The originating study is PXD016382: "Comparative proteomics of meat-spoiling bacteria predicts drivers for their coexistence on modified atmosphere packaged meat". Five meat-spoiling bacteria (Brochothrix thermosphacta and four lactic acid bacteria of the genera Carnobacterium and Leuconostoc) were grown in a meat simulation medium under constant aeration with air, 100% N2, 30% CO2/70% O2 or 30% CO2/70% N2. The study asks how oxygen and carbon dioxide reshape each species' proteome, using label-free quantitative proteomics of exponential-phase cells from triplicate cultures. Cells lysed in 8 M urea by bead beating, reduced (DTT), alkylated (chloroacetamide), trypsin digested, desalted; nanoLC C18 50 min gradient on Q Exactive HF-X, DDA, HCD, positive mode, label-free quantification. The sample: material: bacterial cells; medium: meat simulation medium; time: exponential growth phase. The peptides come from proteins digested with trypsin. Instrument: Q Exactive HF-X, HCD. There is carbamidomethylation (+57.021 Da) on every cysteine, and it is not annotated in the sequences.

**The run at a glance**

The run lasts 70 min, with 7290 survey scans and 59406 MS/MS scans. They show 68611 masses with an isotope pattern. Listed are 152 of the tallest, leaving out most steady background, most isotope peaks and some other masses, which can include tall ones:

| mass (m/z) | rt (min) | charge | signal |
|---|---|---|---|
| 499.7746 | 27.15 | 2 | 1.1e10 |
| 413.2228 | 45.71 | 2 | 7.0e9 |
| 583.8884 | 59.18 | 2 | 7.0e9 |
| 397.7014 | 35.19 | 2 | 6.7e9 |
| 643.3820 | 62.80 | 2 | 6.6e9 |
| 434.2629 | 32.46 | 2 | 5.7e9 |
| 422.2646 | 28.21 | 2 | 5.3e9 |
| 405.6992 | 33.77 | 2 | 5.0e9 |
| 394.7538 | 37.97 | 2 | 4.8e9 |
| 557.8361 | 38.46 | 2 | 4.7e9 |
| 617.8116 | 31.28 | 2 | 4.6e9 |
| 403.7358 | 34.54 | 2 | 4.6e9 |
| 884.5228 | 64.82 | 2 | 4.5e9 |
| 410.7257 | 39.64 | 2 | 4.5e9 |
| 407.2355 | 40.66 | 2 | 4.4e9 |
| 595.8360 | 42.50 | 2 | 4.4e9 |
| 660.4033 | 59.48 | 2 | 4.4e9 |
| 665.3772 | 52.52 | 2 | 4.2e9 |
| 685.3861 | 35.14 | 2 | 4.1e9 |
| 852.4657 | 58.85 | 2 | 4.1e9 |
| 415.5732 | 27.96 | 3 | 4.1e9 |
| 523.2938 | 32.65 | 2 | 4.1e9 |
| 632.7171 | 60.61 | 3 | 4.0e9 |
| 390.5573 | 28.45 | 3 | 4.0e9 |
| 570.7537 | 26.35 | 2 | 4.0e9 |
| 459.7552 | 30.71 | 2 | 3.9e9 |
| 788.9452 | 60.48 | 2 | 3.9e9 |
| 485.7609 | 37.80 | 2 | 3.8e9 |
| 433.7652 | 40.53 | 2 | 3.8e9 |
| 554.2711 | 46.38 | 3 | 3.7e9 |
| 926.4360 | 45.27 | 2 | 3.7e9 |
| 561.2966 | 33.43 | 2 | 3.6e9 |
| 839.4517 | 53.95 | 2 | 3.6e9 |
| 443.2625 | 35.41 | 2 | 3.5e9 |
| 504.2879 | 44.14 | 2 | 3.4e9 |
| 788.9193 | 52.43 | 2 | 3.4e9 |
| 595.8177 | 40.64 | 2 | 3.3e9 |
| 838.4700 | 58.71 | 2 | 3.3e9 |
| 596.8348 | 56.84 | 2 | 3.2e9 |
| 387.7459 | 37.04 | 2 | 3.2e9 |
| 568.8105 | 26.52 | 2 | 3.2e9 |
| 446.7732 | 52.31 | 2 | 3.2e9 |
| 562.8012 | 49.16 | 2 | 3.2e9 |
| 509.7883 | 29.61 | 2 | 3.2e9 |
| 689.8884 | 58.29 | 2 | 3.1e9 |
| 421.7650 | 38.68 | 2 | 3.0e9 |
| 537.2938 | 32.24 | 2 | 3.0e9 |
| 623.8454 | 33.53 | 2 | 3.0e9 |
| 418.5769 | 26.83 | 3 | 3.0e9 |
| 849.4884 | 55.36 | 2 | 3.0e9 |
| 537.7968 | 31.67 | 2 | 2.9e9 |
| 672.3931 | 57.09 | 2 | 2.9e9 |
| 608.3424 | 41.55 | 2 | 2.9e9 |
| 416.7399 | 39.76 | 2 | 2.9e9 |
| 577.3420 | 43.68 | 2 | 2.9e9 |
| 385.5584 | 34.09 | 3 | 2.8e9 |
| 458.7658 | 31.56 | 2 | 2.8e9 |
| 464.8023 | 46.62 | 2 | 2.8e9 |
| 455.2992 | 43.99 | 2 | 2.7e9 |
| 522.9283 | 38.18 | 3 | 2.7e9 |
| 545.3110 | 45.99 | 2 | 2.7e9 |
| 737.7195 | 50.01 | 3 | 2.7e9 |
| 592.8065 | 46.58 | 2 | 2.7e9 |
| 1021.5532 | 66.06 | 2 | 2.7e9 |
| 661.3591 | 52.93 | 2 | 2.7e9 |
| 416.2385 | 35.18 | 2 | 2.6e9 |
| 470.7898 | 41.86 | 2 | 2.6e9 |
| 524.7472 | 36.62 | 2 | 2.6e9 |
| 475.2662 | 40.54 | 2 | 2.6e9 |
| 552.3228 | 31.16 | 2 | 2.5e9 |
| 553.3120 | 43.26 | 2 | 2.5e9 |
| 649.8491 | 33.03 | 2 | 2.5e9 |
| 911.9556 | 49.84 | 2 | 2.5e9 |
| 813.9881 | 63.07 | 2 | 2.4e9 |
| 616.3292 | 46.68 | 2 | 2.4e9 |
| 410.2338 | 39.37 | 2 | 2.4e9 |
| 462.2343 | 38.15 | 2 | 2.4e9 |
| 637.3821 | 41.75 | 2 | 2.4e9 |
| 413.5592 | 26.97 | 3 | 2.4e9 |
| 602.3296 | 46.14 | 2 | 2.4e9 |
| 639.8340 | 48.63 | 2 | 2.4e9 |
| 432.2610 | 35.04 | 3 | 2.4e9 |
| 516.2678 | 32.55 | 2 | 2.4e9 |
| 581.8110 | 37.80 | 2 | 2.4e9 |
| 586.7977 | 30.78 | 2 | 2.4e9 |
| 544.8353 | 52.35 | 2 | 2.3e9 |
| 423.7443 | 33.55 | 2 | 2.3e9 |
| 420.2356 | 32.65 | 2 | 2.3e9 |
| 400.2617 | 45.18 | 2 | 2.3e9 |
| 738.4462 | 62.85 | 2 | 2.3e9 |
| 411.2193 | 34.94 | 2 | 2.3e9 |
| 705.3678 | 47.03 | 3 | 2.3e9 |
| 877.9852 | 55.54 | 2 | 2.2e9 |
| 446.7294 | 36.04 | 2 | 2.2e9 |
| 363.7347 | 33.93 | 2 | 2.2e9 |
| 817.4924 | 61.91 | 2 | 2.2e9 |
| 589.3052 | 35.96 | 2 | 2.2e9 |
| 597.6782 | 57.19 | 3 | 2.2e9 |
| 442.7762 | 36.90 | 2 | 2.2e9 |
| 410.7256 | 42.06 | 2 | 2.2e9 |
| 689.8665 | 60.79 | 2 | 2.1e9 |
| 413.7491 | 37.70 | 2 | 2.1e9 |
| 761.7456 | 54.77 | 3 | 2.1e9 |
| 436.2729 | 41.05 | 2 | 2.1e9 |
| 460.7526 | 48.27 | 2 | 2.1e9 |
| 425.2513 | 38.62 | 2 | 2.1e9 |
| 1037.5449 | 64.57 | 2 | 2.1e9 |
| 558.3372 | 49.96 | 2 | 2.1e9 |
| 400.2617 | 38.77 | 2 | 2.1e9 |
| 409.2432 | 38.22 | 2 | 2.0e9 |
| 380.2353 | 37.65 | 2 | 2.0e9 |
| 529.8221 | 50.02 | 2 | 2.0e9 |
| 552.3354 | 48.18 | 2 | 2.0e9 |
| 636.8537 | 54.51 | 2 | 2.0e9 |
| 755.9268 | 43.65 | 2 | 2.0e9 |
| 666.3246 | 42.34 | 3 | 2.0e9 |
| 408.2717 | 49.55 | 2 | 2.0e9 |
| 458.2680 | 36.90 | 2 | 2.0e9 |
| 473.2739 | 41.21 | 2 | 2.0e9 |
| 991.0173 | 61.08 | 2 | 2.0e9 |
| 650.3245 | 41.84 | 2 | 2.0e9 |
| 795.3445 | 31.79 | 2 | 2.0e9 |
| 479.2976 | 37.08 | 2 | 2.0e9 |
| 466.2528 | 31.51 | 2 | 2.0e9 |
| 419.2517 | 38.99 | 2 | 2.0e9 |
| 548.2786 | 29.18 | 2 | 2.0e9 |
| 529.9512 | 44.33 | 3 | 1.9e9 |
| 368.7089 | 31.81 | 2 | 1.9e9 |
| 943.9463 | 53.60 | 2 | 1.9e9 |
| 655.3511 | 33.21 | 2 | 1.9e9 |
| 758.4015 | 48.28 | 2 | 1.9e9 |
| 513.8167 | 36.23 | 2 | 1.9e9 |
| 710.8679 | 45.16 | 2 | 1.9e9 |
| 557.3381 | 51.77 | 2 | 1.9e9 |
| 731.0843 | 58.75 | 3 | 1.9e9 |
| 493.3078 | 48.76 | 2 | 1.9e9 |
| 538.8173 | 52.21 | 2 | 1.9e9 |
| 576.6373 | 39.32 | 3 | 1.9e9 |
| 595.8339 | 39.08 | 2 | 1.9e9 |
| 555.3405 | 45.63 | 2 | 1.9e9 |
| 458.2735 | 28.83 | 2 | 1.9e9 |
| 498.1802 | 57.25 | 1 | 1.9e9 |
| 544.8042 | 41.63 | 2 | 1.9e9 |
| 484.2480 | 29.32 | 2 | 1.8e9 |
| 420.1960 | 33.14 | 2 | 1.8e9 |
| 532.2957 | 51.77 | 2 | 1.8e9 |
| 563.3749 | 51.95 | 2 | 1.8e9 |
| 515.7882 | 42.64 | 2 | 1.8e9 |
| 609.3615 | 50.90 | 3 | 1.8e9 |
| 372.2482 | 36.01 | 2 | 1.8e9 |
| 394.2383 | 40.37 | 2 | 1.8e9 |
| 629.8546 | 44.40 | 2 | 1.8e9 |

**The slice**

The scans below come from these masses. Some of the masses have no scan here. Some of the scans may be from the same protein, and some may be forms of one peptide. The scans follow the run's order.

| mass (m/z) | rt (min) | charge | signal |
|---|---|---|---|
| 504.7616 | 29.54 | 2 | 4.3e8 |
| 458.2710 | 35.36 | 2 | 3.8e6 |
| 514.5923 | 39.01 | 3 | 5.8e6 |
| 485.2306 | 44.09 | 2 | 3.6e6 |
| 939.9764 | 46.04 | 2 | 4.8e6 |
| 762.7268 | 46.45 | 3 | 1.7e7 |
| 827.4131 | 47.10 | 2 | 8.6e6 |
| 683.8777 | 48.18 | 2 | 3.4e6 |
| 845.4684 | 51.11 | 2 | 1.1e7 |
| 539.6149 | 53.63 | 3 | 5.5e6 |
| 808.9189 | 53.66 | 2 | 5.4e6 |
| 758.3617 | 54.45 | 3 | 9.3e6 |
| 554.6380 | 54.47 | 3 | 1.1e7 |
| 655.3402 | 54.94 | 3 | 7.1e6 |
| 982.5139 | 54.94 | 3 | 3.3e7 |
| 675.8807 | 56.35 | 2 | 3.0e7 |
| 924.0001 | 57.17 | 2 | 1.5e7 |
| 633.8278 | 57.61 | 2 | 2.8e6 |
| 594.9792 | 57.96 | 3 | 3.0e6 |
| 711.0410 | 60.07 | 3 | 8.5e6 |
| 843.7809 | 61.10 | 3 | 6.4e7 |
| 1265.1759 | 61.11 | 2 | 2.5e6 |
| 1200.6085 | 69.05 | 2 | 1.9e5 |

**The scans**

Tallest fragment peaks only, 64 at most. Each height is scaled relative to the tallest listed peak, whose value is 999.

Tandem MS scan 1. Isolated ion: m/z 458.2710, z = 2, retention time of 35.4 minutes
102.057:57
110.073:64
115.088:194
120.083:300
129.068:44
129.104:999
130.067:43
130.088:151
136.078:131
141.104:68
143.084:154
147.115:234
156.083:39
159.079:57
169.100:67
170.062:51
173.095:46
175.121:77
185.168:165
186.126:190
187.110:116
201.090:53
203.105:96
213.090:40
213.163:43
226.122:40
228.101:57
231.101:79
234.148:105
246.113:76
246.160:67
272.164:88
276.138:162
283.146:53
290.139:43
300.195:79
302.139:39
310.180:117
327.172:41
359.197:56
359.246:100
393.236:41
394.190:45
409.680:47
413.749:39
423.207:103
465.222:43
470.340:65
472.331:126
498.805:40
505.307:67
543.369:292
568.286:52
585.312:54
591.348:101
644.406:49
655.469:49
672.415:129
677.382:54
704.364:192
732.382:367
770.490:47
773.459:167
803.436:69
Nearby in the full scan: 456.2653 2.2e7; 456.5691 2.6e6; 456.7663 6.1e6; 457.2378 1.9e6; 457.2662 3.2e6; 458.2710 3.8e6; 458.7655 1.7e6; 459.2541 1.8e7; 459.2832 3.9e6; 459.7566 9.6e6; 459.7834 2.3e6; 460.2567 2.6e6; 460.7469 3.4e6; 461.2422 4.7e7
Ions assigned: imm(E) = 102.057, a2 = 115.088, b2 = 143.084, y1 = 175.121, b3-H2O = 226.122, y2 = 246.160, internal-ATE = 302.139, y3 = 359.246, y8-H2O 2+ = 413.749, y4 = 472.331, y5 = 543.369, y6 = 672.415, y7 = 773.459
Plausible peptides:
- AATEALIAR (probable, 90%)
Protein: LacI family transcriptional regulator (CNY62_08270, A0A1D2K5J4)

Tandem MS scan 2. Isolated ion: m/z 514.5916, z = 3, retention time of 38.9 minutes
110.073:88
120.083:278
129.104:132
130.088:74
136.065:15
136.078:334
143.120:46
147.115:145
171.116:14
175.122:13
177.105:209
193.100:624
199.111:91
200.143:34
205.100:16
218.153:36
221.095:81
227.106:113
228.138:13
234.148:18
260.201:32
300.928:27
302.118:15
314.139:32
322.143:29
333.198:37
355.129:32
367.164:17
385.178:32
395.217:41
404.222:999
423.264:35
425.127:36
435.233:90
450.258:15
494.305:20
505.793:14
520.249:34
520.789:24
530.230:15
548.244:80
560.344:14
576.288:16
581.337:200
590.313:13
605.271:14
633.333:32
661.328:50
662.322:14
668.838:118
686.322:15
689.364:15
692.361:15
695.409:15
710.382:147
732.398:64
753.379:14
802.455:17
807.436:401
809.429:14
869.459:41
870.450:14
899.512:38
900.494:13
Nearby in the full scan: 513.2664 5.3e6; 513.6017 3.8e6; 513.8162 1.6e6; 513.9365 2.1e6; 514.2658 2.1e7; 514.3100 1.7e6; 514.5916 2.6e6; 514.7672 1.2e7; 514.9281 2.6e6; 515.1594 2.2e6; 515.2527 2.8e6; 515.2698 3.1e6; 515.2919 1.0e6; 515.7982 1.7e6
Ions assigned: imm(H) = 110.073, a2 = 143.120, b2 = 171.116, y1 = 175.122, y6 = 689.364, y7 = 802.455
Plausible peptides:
- AVMDAHN(deam)LETNGIR (unlikely, 30%)
Protein: LacI family transcriptional regulator (CNY62_08270, A0A1D2K5J4), if the peptide is right

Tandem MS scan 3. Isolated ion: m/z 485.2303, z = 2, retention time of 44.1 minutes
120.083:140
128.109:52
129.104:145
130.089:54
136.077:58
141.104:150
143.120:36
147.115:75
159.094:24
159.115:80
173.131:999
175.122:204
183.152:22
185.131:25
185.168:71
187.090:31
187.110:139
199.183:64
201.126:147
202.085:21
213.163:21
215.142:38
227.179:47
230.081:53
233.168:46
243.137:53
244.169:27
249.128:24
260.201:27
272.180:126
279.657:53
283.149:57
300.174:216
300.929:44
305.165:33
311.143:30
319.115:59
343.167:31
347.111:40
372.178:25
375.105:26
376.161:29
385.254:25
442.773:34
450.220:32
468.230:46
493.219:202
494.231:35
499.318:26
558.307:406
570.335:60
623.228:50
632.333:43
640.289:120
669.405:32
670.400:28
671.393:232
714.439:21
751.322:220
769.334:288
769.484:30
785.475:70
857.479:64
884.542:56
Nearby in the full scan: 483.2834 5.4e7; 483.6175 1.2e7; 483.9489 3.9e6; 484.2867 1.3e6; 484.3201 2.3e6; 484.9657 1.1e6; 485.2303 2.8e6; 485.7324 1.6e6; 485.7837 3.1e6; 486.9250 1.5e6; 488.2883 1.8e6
Ions assigned: imm(Y) = 136.077, a2 = 173.131, y1 = 175.122, b2 = 201.126, y3-NH3 = 343.167, y6-H2O 2+ = 376.161, y6-H2O = 751.322, y6 = 769.334
Plausible peptides:
- TVDMYGQR (unlikely, 35%)
Protein: Isoleucine--tRNA ligase (ileS, A0AAW9KAK8, Carnobacterium maltaromaticum), if the peptide is right

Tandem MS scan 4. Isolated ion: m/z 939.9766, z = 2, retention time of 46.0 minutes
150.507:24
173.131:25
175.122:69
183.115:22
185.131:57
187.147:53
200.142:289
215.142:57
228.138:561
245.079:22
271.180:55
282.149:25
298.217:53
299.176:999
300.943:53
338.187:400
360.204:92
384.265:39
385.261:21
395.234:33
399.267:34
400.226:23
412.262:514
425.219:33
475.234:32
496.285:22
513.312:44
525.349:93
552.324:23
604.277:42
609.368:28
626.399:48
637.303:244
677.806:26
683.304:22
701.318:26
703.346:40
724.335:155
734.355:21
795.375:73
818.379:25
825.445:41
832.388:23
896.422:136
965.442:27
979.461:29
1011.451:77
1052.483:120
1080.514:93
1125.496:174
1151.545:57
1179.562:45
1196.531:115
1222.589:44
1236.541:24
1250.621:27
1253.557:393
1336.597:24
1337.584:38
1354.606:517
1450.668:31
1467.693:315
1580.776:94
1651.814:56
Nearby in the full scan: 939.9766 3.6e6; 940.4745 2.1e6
Ions assigned: y1 = 175.122, internal-IA = 185.131, internal-IT-CO = 187.147, a2 = 200.142, internal-IT = 215.142, b2 = 228.138, a3 = 271.180, b3-NH3 = 282.149, internal-IAI = 298.217, b3 = 299.176, y2 = 338.187, a4 = 384.265, b4-NH3 = 395.234, internal-AIIT = 399.267, b4 = 412.262, b5 = 525.349, b6-NH3 = 609.368, b6 = 626.399, y5 = 637.303, y13 2+ = 677.806, y6 = 724.335, y14 2+ = 734.355, y7 = 795.375, y8 = 896.422, y9 = 1011.451, y10 = 1125.496, y11 = 1196.531, y12-NH3 = 1236.541, y12 = 1253.557, y13-H2O = 1336.597, y13-NH3 = 1337.584, y13 = 1354.606, y14-NH3 = 1450.668, y14 = 1467.693, y15 = 1580.776, y16 = 1651.814
Plausible peptides:
- NIAIITGANDTASPSDYR (confident, 99%)
Protein: LacI family transcriptional regulator (CNY62_08270, A0A1D2K5J4)

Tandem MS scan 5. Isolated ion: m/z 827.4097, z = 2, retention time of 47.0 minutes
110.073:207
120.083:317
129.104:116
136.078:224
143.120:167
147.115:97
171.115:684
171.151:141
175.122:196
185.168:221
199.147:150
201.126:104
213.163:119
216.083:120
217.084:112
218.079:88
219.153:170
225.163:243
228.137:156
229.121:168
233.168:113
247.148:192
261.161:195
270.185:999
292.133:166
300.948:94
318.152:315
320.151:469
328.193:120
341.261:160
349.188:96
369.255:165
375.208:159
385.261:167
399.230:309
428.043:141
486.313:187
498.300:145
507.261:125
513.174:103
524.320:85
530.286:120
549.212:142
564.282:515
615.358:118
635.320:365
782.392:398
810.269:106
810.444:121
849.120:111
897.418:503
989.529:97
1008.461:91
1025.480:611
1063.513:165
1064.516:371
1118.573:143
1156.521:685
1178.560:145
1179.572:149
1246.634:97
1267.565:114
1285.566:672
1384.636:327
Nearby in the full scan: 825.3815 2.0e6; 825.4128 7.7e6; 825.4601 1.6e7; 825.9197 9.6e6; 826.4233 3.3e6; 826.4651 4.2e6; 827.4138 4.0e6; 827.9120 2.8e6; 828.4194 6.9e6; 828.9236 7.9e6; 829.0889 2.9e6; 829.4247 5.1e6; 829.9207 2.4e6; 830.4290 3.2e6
Ions assigned: imm(F) = 120.083, a2 = 143.120, b2 = 171.115, internal-VV-CO = 171.151, y1 = 175.122, internal-VV = 199.147, internal-VE-CO = 201.126, internal-VE = 229.121, b3 = 270.185, internal-VVE = 328.193, a4 = 341.261, y3 = 349.188, b4 = 369.255, internal-AVVE = 399.230, b5 = 498.300, y5 = 507.261, y6 = 564.282, y7 = 635.320, y8 = 782.392, y9 = 897.418, y10-NH3 = 1008.461, y10 = 1025.480, y11 = 1156.521, y12-H2O = 1267.565, y12 = 1285.566, y13 = 1384.636
Plausible peptides:
- VAVVEMQDFAGGTSSR (confident, 99%)
Protein: Glycerol-3-phosphate dehydrogenase (glpD, A0A2X0PVG8)

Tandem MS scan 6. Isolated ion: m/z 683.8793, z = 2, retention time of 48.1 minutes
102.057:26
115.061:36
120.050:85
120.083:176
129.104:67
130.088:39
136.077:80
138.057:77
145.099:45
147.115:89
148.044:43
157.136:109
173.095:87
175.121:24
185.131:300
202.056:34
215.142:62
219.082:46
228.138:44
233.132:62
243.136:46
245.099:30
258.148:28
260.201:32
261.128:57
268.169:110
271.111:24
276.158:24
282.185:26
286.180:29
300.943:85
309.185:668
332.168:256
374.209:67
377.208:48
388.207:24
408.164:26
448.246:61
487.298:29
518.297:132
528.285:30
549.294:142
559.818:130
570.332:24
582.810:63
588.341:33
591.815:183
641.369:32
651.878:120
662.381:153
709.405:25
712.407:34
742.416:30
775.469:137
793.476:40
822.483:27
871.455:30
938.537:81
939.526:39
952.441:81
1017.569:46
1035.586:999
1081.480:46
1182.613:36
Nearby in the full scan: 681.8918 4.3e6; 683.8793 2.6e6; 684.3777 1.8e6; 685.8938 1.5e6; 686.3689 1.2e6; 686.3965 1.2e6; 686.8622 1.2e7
Ions assigned: imm(E) = 102.057, y1-H2O = 129.104, y1-NH3 = 130.088, imm(Y) = 136.077, internal-TA-CO = 145.099, y1 = 147.115, a2 = 157.136, internal-TA = 173.095, b2 = 185.131, internal-LT = 215.142, internal-AM(ox) = 219.082, internal-PY-CO = 233.132, internal-M(ox)P = 245.099, y2-H2O = 258.148, internal-PY = 261.128, b3-CH4SO = 268.169, y2 = 276.158, internal-LTA = 286.180, b3 = 332.168, y3 = 377.208, internal-M(ox)PY = 408.164, y4 = 448.246, internal-PYLL = 487.298, y9 2+ = 518.297, b5-CH4SO = 528.285, y5 = 549.294, y10-CH4SO 2+ = 559.818, y10-H2O 2+ = 582.810, y10 2+ = 591.815, precursor-CH4SO 2+ = 651.878, y6 = 662.381, y7 = 775.469, y8 = 938.537, y9-H2O = 1017.569, y9 = 1035.586, y10 = 1182.613
Plausible peptides:
- LAM(ox)PYLLTATEK (confident, 99%)
Protein: Putative tetratricopeptide repeat family protein (YrrB) (BTBSAS_110055, A0A2X0QDH7)

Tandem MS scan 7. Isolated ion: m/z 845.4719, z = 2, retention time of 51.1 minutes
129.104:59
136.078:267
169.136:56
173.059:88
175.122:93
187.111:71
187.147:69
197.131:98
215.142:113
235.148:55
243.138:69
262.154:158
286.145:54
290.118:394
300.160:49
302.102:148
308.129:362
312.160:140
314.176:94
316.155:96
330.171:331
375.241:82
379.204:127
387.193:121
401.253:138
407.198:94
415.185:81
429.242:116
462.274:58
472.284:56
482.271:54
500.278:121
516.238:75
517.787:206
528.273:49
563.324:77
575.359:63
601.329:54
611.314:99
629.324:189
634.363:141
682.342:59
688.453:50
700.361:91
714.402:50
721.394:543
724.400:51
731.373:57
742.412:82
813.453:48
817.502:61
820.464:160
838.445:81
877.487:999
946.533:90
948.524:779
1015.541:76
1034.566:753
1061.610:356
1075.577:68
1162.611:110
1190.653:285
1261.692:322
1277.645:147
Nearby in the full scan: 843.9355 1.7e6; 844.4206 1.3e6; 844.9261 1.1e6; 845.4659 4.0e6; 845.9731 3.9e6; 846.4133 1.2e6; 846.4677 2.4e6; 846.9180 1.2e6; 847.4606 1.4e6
Ions assigned: y1 = 175.122, internal-VS = 187.111, a2 = 187.147, b2-H2O = 197.131, b2 = 215.142, internal-EL = 243.138, y2 = 262.154, internal-DVA = 286.145, internal-VAE = 300.160, b3-H2O = 312.160, internal-AEL = 314.176, internal-TDV = 316.155, b3 = 330.171, internal-TDVA = 387.193, b4 = 429.242, y4 = 462.274, a5 = 472.284, b5-H2O = 482.271, b5 = 500.278, y5 = 563.324, a6 = 601.329, b6-H2O = 611.314, b6 = 629.324, y6 = 634.363, y7 = 721.394, b7-H2O = 724.400, b7 = 742.412, b8 = 813.453, y8 = 820.464, y9 = 877.487, y10 = 948.524, y11 = 1061.610, y12 = 1190.653, y13 = 1261.692
Plausible peptides:
- LTDVAELAGVSATTVSR (probable, 90%)
Protein: LacI family transcriptional regulator (CNY62_08270, A0A1D2K5J4)

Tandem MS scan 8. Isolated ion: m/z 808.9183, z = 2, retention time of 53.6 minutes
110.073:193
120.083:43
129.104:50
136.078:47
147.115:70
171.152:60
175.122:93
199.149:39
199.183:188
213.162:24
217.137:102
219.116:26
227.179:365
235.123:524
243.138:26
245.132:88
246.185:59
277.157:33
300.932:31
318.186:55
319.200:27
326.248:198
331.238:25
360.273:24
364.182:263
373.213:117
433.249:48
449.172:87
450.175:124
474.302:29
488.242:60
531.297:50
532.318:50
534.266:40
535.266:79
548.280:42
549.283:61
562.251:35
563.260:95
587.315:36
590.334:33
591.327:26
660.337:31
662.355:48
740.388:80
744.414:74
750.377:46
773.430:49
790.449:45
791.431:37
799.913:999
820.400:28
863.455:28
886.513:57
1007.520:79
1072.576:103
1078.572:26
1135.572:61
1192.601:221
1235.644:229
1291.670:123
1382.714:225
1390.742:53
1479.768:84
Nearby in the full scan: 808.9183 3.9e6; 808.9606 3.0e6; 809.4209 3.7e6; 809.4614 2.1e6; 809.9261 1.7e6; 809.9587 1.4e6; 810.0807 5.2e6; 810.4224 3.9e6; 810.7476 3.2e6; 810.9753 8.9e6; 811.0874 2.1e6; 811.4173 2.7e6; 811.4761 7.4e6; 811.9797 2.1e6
Ions assigned: imm(H) = 110.073, imm(F) = 120.083, imm(Y) = 136.078, y1 = 175.122, internal-PF-CO = 217.137, b2 = 235.123, internal-EL = 243.138, internal-PF = 245.132, b3-H2O = 364.182, y4 = 531.297, y5 = 660.337, y12 2+ = 740.388, y6 = 773.430, precursor-H2O 2+ = 799.913, y7 = 886.513, y9 = 1072.576, y10 = 1235.644, y11 = 1382.714, y12 = 1479.768
Plausible peptides:
- HPFYGELIENLER (confident, 99%)
Protein: LacI family transcriptional regulator (CNY62_08270, A0A1D2K5J4)
Probably co-isolated: LIVVGGAGSLYVDPEK, charge 2, m/z 808.96; its peaks: y1 = 147.115, b2 = 227.179, b3 = 326.248, y3 = 373.213, y4 = 488.242, y5 = 587.315, y6 = 750.377, y9 = 1007.520, y12 = 1192.601, y13 = 1291.670, y14 = 1390.742

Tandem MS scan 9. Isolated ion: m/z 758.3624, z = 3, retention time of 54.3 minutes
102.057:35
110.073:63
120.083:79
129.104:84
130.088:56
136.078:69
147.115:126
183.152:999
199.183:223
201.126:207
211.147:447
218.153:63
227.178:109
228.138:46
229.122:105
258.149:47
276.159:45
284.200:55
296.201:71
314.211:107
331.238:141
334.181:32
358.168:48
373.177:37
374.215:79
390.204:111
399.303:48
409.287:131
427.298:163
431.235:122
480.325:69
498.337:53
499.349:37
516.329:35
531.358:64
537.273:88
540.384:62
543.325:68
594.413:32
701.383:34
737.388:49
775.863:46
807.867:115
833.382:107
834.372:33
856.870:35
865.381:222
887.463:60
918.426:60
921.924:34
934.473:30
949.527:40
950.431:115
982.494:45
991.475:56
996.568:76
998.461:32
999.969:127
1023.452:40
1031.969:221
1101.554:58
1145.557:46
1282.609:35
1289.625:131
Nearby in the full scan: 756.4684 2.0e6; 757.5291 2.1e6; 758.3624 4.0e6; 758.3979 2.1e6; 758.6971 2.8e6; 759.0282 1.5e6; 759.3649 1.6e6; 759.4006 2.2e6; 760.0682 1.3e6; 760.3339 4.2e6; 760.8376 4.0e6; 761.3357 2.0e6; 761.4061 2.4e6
Ions assigned: none
Plausible peptides: none found

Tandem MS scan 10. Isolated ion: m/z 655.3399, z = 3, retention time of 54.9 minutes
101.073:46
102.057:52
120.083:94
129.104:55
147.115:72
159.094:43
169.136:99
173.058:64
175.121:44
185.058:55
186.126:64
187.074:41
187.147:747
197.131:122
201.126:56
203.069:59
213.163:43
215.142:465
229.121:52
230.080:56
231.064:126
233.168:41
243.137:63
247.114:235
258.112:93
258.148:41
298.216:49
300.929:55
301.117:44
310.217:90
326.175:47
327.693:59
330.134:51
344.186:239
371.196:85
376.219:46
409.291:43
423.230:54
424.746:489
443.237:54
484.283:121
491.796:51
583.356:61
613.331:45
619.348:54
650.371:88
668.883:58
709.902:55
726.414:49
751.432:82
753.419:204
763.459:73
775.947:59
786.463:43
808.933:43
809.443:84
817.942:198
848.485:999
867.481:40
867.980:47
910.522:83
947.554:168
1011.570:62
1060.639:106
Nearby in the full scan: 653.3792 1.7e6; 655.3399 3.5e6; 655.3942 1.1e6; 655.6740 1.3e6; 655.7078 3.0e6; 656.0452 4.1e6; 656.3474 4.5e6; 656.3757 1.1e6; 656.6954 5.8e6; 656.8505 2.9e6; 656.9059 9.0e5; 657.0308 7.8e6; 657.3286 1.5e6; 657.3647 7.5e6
Ions assigned: imm(E) = 102.057, imm(F) = 120.083, y1-H2O = 129.104, y1 = 147.115, imm(W) = 159.094, a2 = 203.069, b2 = 231.064, y2-H2O = 258.148, b3 = 330.134, y3 = 423.230, y12 2+ = 709.902, y13 2+ = 753.419, y14-H2O 2+ = 808.933, y14 2+ = 817.942, y15 2+ = 867.481, y15 2+ isotope = 867.980
Plausible peptides:
- DDVESSWSGVRPLIFEK (probable, 90%)
Protein: Glycerol-3-phosphate dehydrogenase (glpD, A0A2X0PVG8)

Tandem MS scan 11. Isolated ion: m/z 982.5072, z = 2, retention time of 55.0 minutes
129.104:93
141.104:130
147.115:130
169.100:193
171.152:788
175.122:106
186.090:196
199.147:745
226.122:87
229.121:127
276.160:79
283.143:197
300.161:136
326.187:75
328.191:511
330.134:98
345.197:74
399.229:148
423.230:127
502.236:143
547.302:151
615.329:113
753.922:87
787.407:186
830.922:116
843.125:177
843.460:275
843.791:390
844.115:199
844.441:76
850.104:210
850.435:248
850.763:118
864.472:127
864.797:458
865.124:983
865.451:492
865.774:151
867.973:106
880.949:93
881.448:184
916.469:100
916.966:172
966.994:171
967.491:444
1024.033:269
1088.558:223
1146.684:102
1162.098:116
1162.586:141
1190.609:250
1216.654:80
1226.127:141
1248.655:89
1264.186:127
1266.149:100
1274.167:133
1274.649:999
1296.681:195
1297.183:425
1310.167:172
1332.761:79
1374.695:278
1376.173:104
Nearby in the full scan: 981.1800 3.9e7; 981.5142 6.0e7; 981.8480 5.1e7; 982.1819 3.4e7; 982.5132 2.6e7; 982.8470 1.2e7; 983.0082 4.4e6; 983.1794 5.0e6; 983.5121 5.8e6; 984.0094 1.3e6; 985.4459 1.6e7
Same neutral mass as scan 10, at another charge and at about the same time. Shared peaks include scan 10's b3, y1 and y3.
Ions assigned: y1 = 147.115, y2 = 276.160, b3 = 330.134, y3 = 423.230, y16-NH3 2+ = 916.469, y16-NH3 2+ isotope = 916.966
Plausible peptides:
- DDVESSWSGVRPLIFEK (probable, 90%)
Protein: Glycerol-3-phosphate dehydrogenase (glpD, A0A2X0PVG8)

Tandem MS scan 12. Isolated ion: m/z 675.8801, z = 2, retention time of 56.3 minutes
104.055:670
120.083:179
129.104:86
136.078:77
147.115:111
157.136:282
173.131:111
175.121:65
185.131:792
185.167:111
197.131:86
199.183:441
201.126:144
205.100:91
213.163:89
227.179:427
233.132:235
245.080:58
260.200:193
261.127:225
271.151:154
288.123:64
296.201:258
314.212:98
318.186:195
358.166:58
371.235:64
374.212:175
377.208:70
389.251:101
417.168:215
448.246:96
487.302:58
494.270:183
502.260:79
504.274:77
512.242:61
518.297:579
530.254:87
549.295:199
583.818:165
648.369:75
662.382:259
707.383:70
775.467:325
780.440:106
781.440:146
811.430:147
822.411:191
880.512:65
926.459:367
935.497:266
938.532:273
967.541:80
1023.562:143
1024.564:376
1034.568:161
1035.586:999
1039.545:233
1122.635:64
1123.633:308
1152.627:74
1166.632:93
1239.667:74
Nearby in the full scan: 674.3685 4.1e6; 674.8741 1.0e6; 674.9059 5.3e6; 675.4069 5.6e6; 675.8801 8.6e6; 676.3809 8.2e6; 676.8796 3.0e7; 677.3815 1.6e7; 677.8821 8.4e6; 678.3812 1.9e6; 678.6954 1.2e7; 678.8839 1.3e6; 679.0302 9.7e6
Compared with scan 6, this peptide measures about 16.00 Da lighter. The peaks in common include that scan's y3, y4, y5, y6, y7, y8, y9 and y9 2+. Moved by the same mass, divided by the ion's charge: scan 6's y10 to 1166.632, y10 2+ to 583.818.
Ions assigned: imm(M) = 104.055, y1-H2O = 129.104, imm(Y) = 136.078, y1 = 147.115, a2 = 157.136, b2 = 185.131, internal-LL-CO = 199.183, internal-LL = 227.179, internal-PY-CO = 233.132, internal-PY = 261.127, internal-PYL = 374.212, y3 = 377.208, y4 = 448.246, internal-PYLL = 487.302, y9 2+ = 518.297, y5 = 549.295, y10 2+ = 583.818, y6 = 662.382, y7 = 775.467, y8 = 938.532, y9 = 1035.586, y10 = 1166.632
Plausible peptides:
- LAMPYLLTATEK (confident, 99%)
Protein: Putative tetratricopeptide repeat family protein (YrrB) (BTBSAS_110055, A0A2X0QDH7)

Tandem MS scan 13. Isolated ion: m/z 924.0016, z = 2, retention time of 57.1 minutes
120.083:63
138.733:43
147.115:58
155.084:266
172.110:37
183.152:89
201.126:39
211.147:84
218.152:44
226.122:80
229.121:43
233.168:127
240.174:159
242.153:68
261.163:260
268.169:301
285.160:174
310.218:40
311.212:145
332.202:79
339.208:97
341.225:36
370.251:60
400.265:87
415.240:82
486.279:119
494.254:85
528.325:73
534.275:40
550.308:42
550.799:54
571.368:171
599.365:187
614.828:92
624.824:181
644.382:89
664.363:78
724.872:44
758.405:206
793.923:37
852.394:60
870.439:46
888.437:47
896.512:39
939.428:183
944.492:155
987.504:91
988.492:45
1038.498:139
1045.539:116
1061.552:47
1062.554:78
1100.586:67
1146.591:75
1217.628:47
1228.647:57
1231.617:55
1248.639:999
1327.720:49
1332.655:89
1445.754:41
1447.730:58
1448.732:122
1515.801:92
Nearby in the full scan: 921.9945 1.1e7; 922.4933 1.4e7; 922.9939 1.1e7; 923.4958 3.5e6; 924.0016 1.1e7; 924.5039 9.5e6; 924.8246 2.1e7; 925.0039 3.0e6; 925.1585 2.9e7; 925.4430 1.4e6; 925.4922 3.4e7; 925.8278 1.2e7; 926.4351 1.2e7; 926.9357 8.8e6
Ions assigned: imm(F) = 120.083, y1 = 147.115, internal-PG = 155.084, internal-IP-CO = 183.152, internal-IP = 211.147, internal-APG = 226.122, a2 = 233.168, b2 = 261.163, internal-PGI = 268.169, internal-PIV = 310.218, b3 = 332.202, internal-LAPG = 339.208, b5 = 486.279, a6 = 571.368, b6 = 599.365, y12 2+ = 624.824, y15 2+ = 758.405, y16 2+ = 793.923, y8 = 852.394, y9 = 939.428, y10 = 1038.498, y12-NH3 = 1231.617, y12 = 1248.639, y15 = 1515.801
Plausible peptides:
- FLAPGIPIVSSNNFEGGK (probable, 90%)
Protein: LacI family transcriptional regulator (CNY62_08270, A0A1D2K5J4)

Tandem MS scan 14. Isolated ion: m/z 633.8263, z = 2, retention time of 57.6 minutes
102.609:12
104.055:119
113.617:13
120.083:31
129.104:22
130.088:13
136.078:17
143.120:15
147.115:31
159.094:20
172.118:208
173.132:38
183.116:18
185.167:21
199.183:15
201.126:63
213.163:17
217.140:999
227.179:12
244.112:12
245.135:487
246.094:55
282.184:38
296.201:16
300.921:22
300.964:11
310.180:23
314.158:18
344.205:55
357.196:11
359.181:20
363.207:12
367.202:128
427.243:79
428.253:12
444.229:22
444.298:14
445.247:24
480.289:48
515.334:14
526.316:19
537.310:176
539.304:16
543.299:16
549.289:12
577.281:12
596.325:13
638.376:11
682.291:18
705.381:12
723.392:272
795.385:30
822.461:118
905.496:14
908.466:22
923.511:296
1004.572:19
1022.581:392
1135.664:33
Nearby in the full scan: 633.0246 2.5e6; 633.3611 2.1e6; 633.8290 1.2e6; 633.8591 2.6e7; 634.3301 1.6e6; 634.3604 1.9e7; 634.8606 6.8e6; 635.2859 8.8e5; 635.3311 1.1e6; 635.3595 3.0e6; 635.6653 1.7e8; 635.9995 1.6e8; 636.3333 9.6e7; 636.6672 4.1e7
Ions assigned: imm(M) = 104.055, y1-H2O = 129.104, y1-NH3 = 130.088, y1 = 147.115, b2 = 246.094, b3 = 359.181, b6-H2O = 638.376, y6 = 682.291, y7 = 795.385, y8 = 908.466
Plausible peptides:
- MNIIIAMDSMK (probable, 90%)
Protein: Glycerate 2-kinase (garK, A0A1D2L5K2)
Probably co-isolated: MIVTVWGLGYK, charge 2, m/z 633.86; its peaks: b2 = 245.135, y2 = 310.180, b3 = 344.205, y3 = 367.202, y4 = 480.289, y5 = 537.310, y6 = 723.392, y7 = 822.461, y8 = 923.511, y9 = 1022.581, y10 = 1135.664

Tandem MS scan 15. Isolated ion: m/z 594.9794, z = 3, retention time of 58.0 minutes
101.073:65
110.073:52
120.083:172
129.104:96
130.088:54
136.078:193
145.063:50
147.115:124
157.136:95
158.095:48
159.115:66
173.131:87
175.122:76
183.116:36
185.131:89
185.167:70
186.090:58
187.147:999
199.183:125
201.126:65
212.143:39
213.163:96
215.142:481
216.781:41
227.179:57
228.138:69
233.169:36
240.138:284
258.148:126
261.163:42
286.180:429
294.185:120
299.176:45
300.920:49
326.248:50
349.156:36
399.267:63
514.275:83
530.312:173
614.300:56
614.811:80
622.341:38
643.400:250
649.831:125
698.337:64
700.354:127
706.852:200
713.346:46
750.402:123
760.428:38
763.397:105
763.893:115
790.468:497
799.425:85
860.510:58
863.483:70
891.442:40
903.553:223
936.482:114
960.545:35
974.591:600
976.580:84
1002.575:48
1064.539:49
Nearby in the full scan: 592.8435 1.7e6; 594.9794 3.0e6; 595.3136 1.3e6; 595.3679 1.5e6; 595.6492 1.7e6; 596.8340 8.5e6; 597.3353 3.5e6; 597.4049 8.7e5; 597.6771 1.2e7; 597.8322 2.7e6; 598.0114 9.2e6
Ions assigned: imm(Q) = 101.073, imm(H) = 110.073, imm(F) = 120.083, y1-H2O = 129.104, y1-NH3 = 130.088, imm(Y) = 136.078, b2 = 145.063, y1 = 147.115, b3-H2O = 240.138, b3 = 258.148, y2 = 294.185, internal-LNA = 299.176, internal-NAY = 349.156, y4 = 514.275, y9 2+ = 614.300, y10 2+ = 649.831, y11-NH3 2+ = 698.337, y5 = 700.354, y11 2+ = 706.852, y12 2+ = 763.397, y12 2+ isotope = 763.893, y6 = 799.425, y7 = 936.482, y8 = 1064.539
Plausible peptides:
- GSLLNAYQHVWGYFK (confident, 99%)
Protein: DUF1722 domain-containing protein (CNY62_05120, A0A1D2LNU4)

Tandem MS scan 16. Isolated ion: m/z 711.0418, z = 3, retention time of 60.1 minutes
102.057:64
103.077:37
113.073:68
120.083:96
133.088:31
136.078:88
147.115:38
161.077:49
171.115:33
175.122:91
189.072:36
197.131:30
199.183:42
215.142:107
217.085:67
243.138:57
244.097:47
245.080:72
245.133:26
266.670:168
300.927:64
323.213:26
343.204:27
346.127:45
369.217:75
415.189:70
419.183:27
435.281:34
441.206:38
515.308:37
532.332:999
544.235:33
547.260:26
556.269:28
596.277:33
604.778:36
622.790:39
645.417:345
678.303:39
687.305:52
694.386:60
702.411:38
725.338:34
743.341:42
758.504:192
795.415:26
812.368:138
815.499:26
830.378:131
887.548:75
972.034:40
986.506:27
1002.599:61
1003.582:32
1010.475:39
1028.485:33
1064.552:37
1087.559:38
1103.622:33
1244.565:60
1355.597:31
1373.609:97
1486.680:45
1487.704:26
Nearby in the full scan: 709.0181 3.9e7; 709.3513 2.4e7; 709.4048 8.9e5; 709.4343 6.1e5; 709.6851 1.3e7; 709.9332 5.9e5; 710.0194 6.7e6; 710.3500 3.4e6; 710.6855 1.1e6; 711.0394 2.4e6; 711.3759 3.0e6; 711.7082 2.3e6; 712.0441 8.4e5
Ions assigned: a1 = 102.057, imm(F) = 120.083, y1 = 175.122, a2 = 215.142, internal-SE = 217.085, b2 = 243.138, internal-DE = 245.080, internal-PF = 245.133, y4 2+ = 266.670, y5 2+ = 323.213, internal-TDE = 346.127, internal-PTTD = 415.189, y3 = 435.281, b4-H2O = 441.206, y4-NH3 = 515.308, y4 = 532.332, internal-PTTDE = 544.235, b10-H2O 2+ = 556.269, b5 = 596.277, b11 2+ = 622.790, y5 = 645.417, b12-H2O 2+ = 678.303, b12 2+ = 687.305, b6-H2O = 725.338, b6 = 743.341, y6 = 758.504, b7-H2O = 812.368, b7 = 830.378, y7 = 887.548, b9-H2O = 1010.475, b9 = 1028.485, y9 = 1103.622, b11 = 1244.565, b12-H2O = 1355.597, b12 = 1373.609, b13 = 1486.680
Plausible peptides:
- ELSEHFSPTTDELLPFLR (confident, 99%)
Protein: DUF1722 domain-containing protein (CNY62_05120, A0A1D2LNU4)

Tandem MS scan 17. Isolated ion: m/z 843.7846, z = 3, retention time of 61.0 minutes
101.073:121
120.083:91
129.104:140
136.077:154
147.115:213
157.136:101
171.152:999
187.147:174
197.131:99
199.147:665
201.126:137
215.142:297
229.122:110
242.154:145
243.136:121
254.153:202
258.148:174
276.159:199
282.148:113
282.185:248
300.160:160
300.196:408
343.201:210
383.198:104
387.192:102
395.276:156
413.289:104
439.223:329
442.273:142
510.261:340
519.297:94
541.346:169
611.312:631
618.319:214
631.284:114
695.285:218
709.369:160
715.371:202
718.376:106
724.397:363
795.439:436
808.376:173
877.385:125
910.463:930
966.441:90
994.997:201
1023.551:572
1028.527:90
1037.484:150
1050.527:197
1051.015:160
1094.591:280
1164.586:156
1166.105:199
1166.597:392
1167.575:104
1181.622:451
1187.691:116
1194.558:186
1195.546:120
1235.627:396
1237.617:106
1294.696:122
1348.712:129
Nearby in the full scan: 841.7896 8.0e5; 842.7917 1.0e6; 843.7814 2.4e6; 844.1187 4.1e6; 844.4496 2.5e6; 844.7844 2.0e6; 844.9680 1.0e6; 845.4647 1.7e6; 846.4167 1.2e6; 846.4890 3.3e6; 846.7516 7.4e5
Ions assigned: imm(Q) = 101.073, y1-H2O = 129.104, imm(Y) = 136.077, y1 = 147.115, a2 = 171.152, internal-TL-CO = 187.147, internal-TL-H2O = 197.131, b2 = 199.147, internal-VT = 201.126, internal-TL = 215.142, internal-LD = 229.122, internal-LQ = 242.154, y2-H2O = 258.148, y2 = 276.159, b3-H2O = 282.185, internal-ALD = 300.160, b3 = 300.196, internal-TLQ = 343.201, internal-SALD = 387.192, y3 = 439.223, internal-VTLQ = 442.273, y4 = 510.261, b5 = 541.346, y5 = 611.312, b11 2+ = 618.319, b13-H2O 2+ = 709.369, b13 2+ = 718.376, y6 = 724.397, y7 = 795.439, y8 = 910.463, y18 2+ = 994.997, y9 = 1023.551, y10 = 1094.591, b10 = 1164.586, y21 2+ = 1166.105, y11 = 1181.622, b11 = 1235.627, y12 = 1294.696, b12 = 1348.712
Plausible peptides:
- VVTLQPEHEMALSALDAITAYEK (confident, 99%)
Protein: Putative tetratricopeptide repeat family protein (YrrB) (BTBSAS_110055, A0A2X0QDH7)

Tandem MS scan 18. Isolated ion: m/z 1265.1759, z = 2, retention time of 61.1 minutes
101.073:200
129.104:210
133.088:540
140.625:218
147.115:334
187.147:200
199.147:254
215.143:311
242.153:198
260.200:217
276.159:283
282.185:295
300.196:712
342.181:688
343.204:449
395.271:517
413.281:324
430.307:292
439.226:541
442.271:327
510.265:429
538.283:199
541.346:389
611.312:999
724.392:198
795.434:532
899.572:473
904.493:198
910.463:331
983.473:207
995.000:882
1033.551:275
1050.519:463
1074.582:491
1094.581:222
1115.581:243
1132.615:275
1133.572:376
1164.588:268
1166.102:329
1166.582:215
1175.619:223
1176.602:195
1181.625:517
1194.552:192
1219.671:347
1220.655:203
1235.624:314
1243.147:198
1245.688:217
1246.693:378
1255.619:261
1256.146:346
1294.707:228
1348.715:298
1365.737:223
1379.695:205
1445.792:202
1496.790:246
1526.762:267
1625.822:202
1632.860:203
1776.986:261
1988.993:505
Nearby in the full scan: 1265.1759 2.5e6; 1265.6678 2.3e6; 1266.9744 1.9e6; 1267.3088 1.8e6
Same neutral mass as scan 17, at another charge and at about the same time. The peaks in common include scan 17's y6, y7, y8, y10, y11, y12, y18 2+ and y21 2+.
Ions assigned: imm(Q) = 101.073, y1-H2O = 129.104, y1 = 147.115, internal-TL-CO = 187.147, b2 = 199.147, internal-TL = 215.143, internal-LQ = 242.153, y2 = 276.159, b3-H2O = 282.185, b3 = 300.196, internal-TLQ = 343.204, b4-H2O = 395.271, b4 = 413.281, y3 = 439.226, internal-VTLQ = 442.271, y4 = 510.265, b5 = 541.346, y5 = 611.312, y6 = 724.392, y7 = 795.434, b8 = 904.493, y8 = 910.463, y18 2+ = 995.000, b9 = 1033.551, y19-NH3 2+ = 1050.519, y10 = 1094.581, y20 2+ = 1115.581, b10 = 1164.588, y21 2+ = 1166.102, y11 = 1181.625, b11 = 1235.624, y12 = 1294.707, b12 = 1348.715, y13 = 1365.737, y14 = 1496.790, y15 = 1625.822, y18 = 1988.993
Plausible peptides:
- VVTLQPEHEMALSALDAITAYEK (probable, 90%)
Protein: Putative tetratricopeptide repeat family protein (YrrB) (BTBSAS_110055, A0A2X0QDH7)

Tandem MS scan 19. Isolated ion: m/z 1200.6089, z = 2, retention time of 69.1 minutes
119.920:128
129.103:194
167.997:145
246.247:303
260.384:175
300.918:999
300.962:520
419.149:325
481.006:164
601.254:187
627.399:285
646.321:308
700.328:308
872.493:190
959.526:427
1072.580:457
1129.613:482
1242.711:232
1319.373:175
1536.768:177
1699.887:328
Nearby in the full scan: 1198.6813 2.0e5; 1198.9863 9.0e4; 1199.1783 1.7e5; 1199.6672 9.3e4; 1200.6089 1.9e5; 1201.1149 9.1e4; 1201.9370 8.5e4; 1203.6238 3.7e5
Ions assigned: y1-H2O = 129.103, b6 = 601.254, y6 = 646.321, b7 = 700.328, y8 = 872.493, y9 = 959.526, y11 = 1129.613, y12 = 1242.711, y15 = 1699.887
Plausible peptides:
- GLDEADVYFM(ox)LGISLLNQGEAK with an M+1 precursor (probable, 90%)
Protein: Putative tetratricopeptide repeat family protein (YrrB) (BTBSAS_110055, A0A2X0QDH7)

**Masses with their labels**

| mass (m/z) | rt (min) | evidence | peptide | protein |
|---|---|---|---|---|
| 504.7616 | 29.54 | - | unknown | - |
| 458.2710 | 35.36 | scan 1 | AATEALIAR | LacI family transcriptional regulator (A0A1D2K5J4) |
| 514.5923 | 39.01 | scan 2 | AVMDAHN(deam)LETNGIR (only a guess) | LacI family transcriptional regulator (A0A1D2K5J4), if the peptide is right |
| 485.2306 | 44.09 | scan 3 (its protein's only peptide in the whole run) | TVDMYGQR (only a guess) | ileS, if the peptide is right (rests on one peptide) |
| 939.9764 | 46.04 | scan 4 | NIAIITGANDTASPSDYR | LacI family transcriptional regulator (A0A1D2K5J4) |
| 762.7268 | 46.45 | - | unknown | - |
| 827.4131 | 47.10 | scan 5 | VAVVEMQDFAGGTSSR | glpD |
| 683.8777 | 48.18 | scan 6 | LAM(ox)PYLLTATEK | Putative tetratricopeptide repeat family protein (YrrB) (A0A2X0QDH7) |
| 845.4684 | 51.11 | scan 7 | LTDVAELAGVSATTVSR | LacI family transcriptional regulator (A0A1D2K5J4) |
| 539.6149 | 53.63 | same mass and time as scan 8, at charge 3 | HPFYGELIENLER | LacI family transcriptional regulator (A0A1D2K5J4) |
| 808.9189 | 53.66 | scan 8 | HPFYGELIENLER | LacI family transcriptional regulator (A0A1D2K5J4) |
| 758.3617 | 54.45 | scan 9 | unknown | - |
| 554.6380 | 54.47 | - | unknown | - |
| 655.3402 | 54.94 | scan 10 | DDVESSWSGVRPLIFEK | glpD |
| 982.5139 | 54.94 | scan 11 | DDVESSWSGVRPLIFEK | glpD |
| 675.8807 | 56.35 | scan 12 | LAMPYLLTATEK | Putative tetratricopeptide repeat family protein (YrrB) (A0A2X0QDH7) |
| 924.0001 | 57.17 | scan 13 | FLAPGIPIVSSNNFEGGK | LacI family transcriptional regulator (A0A1D2K5J4) |
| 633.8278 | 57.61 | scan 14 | MNIIIAMDSMK | garK |
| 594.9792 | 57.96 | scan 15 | GSLLNAYQHVWGYFK | DUF1722 domain-containing protein (A0A1D2LNU4) |
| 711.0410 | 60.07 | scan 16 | ELSEHFSPTTDELLPFLR | DUF1722 domain-containing protein (A0A1D2LNU4) |
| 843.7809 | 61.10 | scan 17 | VVTLQPEHEMALSALDAITAYEK | Putative tetratricopeptide repeat family protein (YrrB) (A0A2X0QDH7) |
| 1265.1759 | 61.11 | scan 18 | VVTLQPEHEMALSALDAITAYEK | Putative tetratricopeptide repeat family protein (YrrB) (A0A2X0QDH7) |
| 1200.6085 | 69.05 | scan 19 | GLDEADVYFM(ox)LGISLLNQGEAK with an M+1 precursor | Putative tetratricopeptide repeat family protein (YrrB) (A0A2X0QDH7) |

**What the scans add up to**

- Scans 1, 4, 7, 8 and 13: 5 peptides of LacI family transcriptional regulator (CNY62_08270, A0A1D2K5J4). These scans cover residues 5-21, 72-84, 145-171 and 175-192 of its 326 residues. Scan 2 may belong here too.
- Scans 5, 10 and 11: 2 peptides of Glycerol-3-phosphate dehydrogenase (glpD, A0A2X0PVG8). These scans cover residues 47-62 and 333-349 of its 550 residues.
- Scans 6, 12, 17, 18 and 19: 3 peptides of Putative tetratricopeptide repeat family protein (YrrB) (BTBSAS_110055, A0A2X0QDH7). These scans cover residues 99-132 and 198-220 of its 220 residues.
- Scans 15 and 16: 2 peptides of DUF1722 domain-containing protein (CNY62_05120, A0A1D2LNU4). These scans cover residues 61-75 and 88-105 of its 130 residues.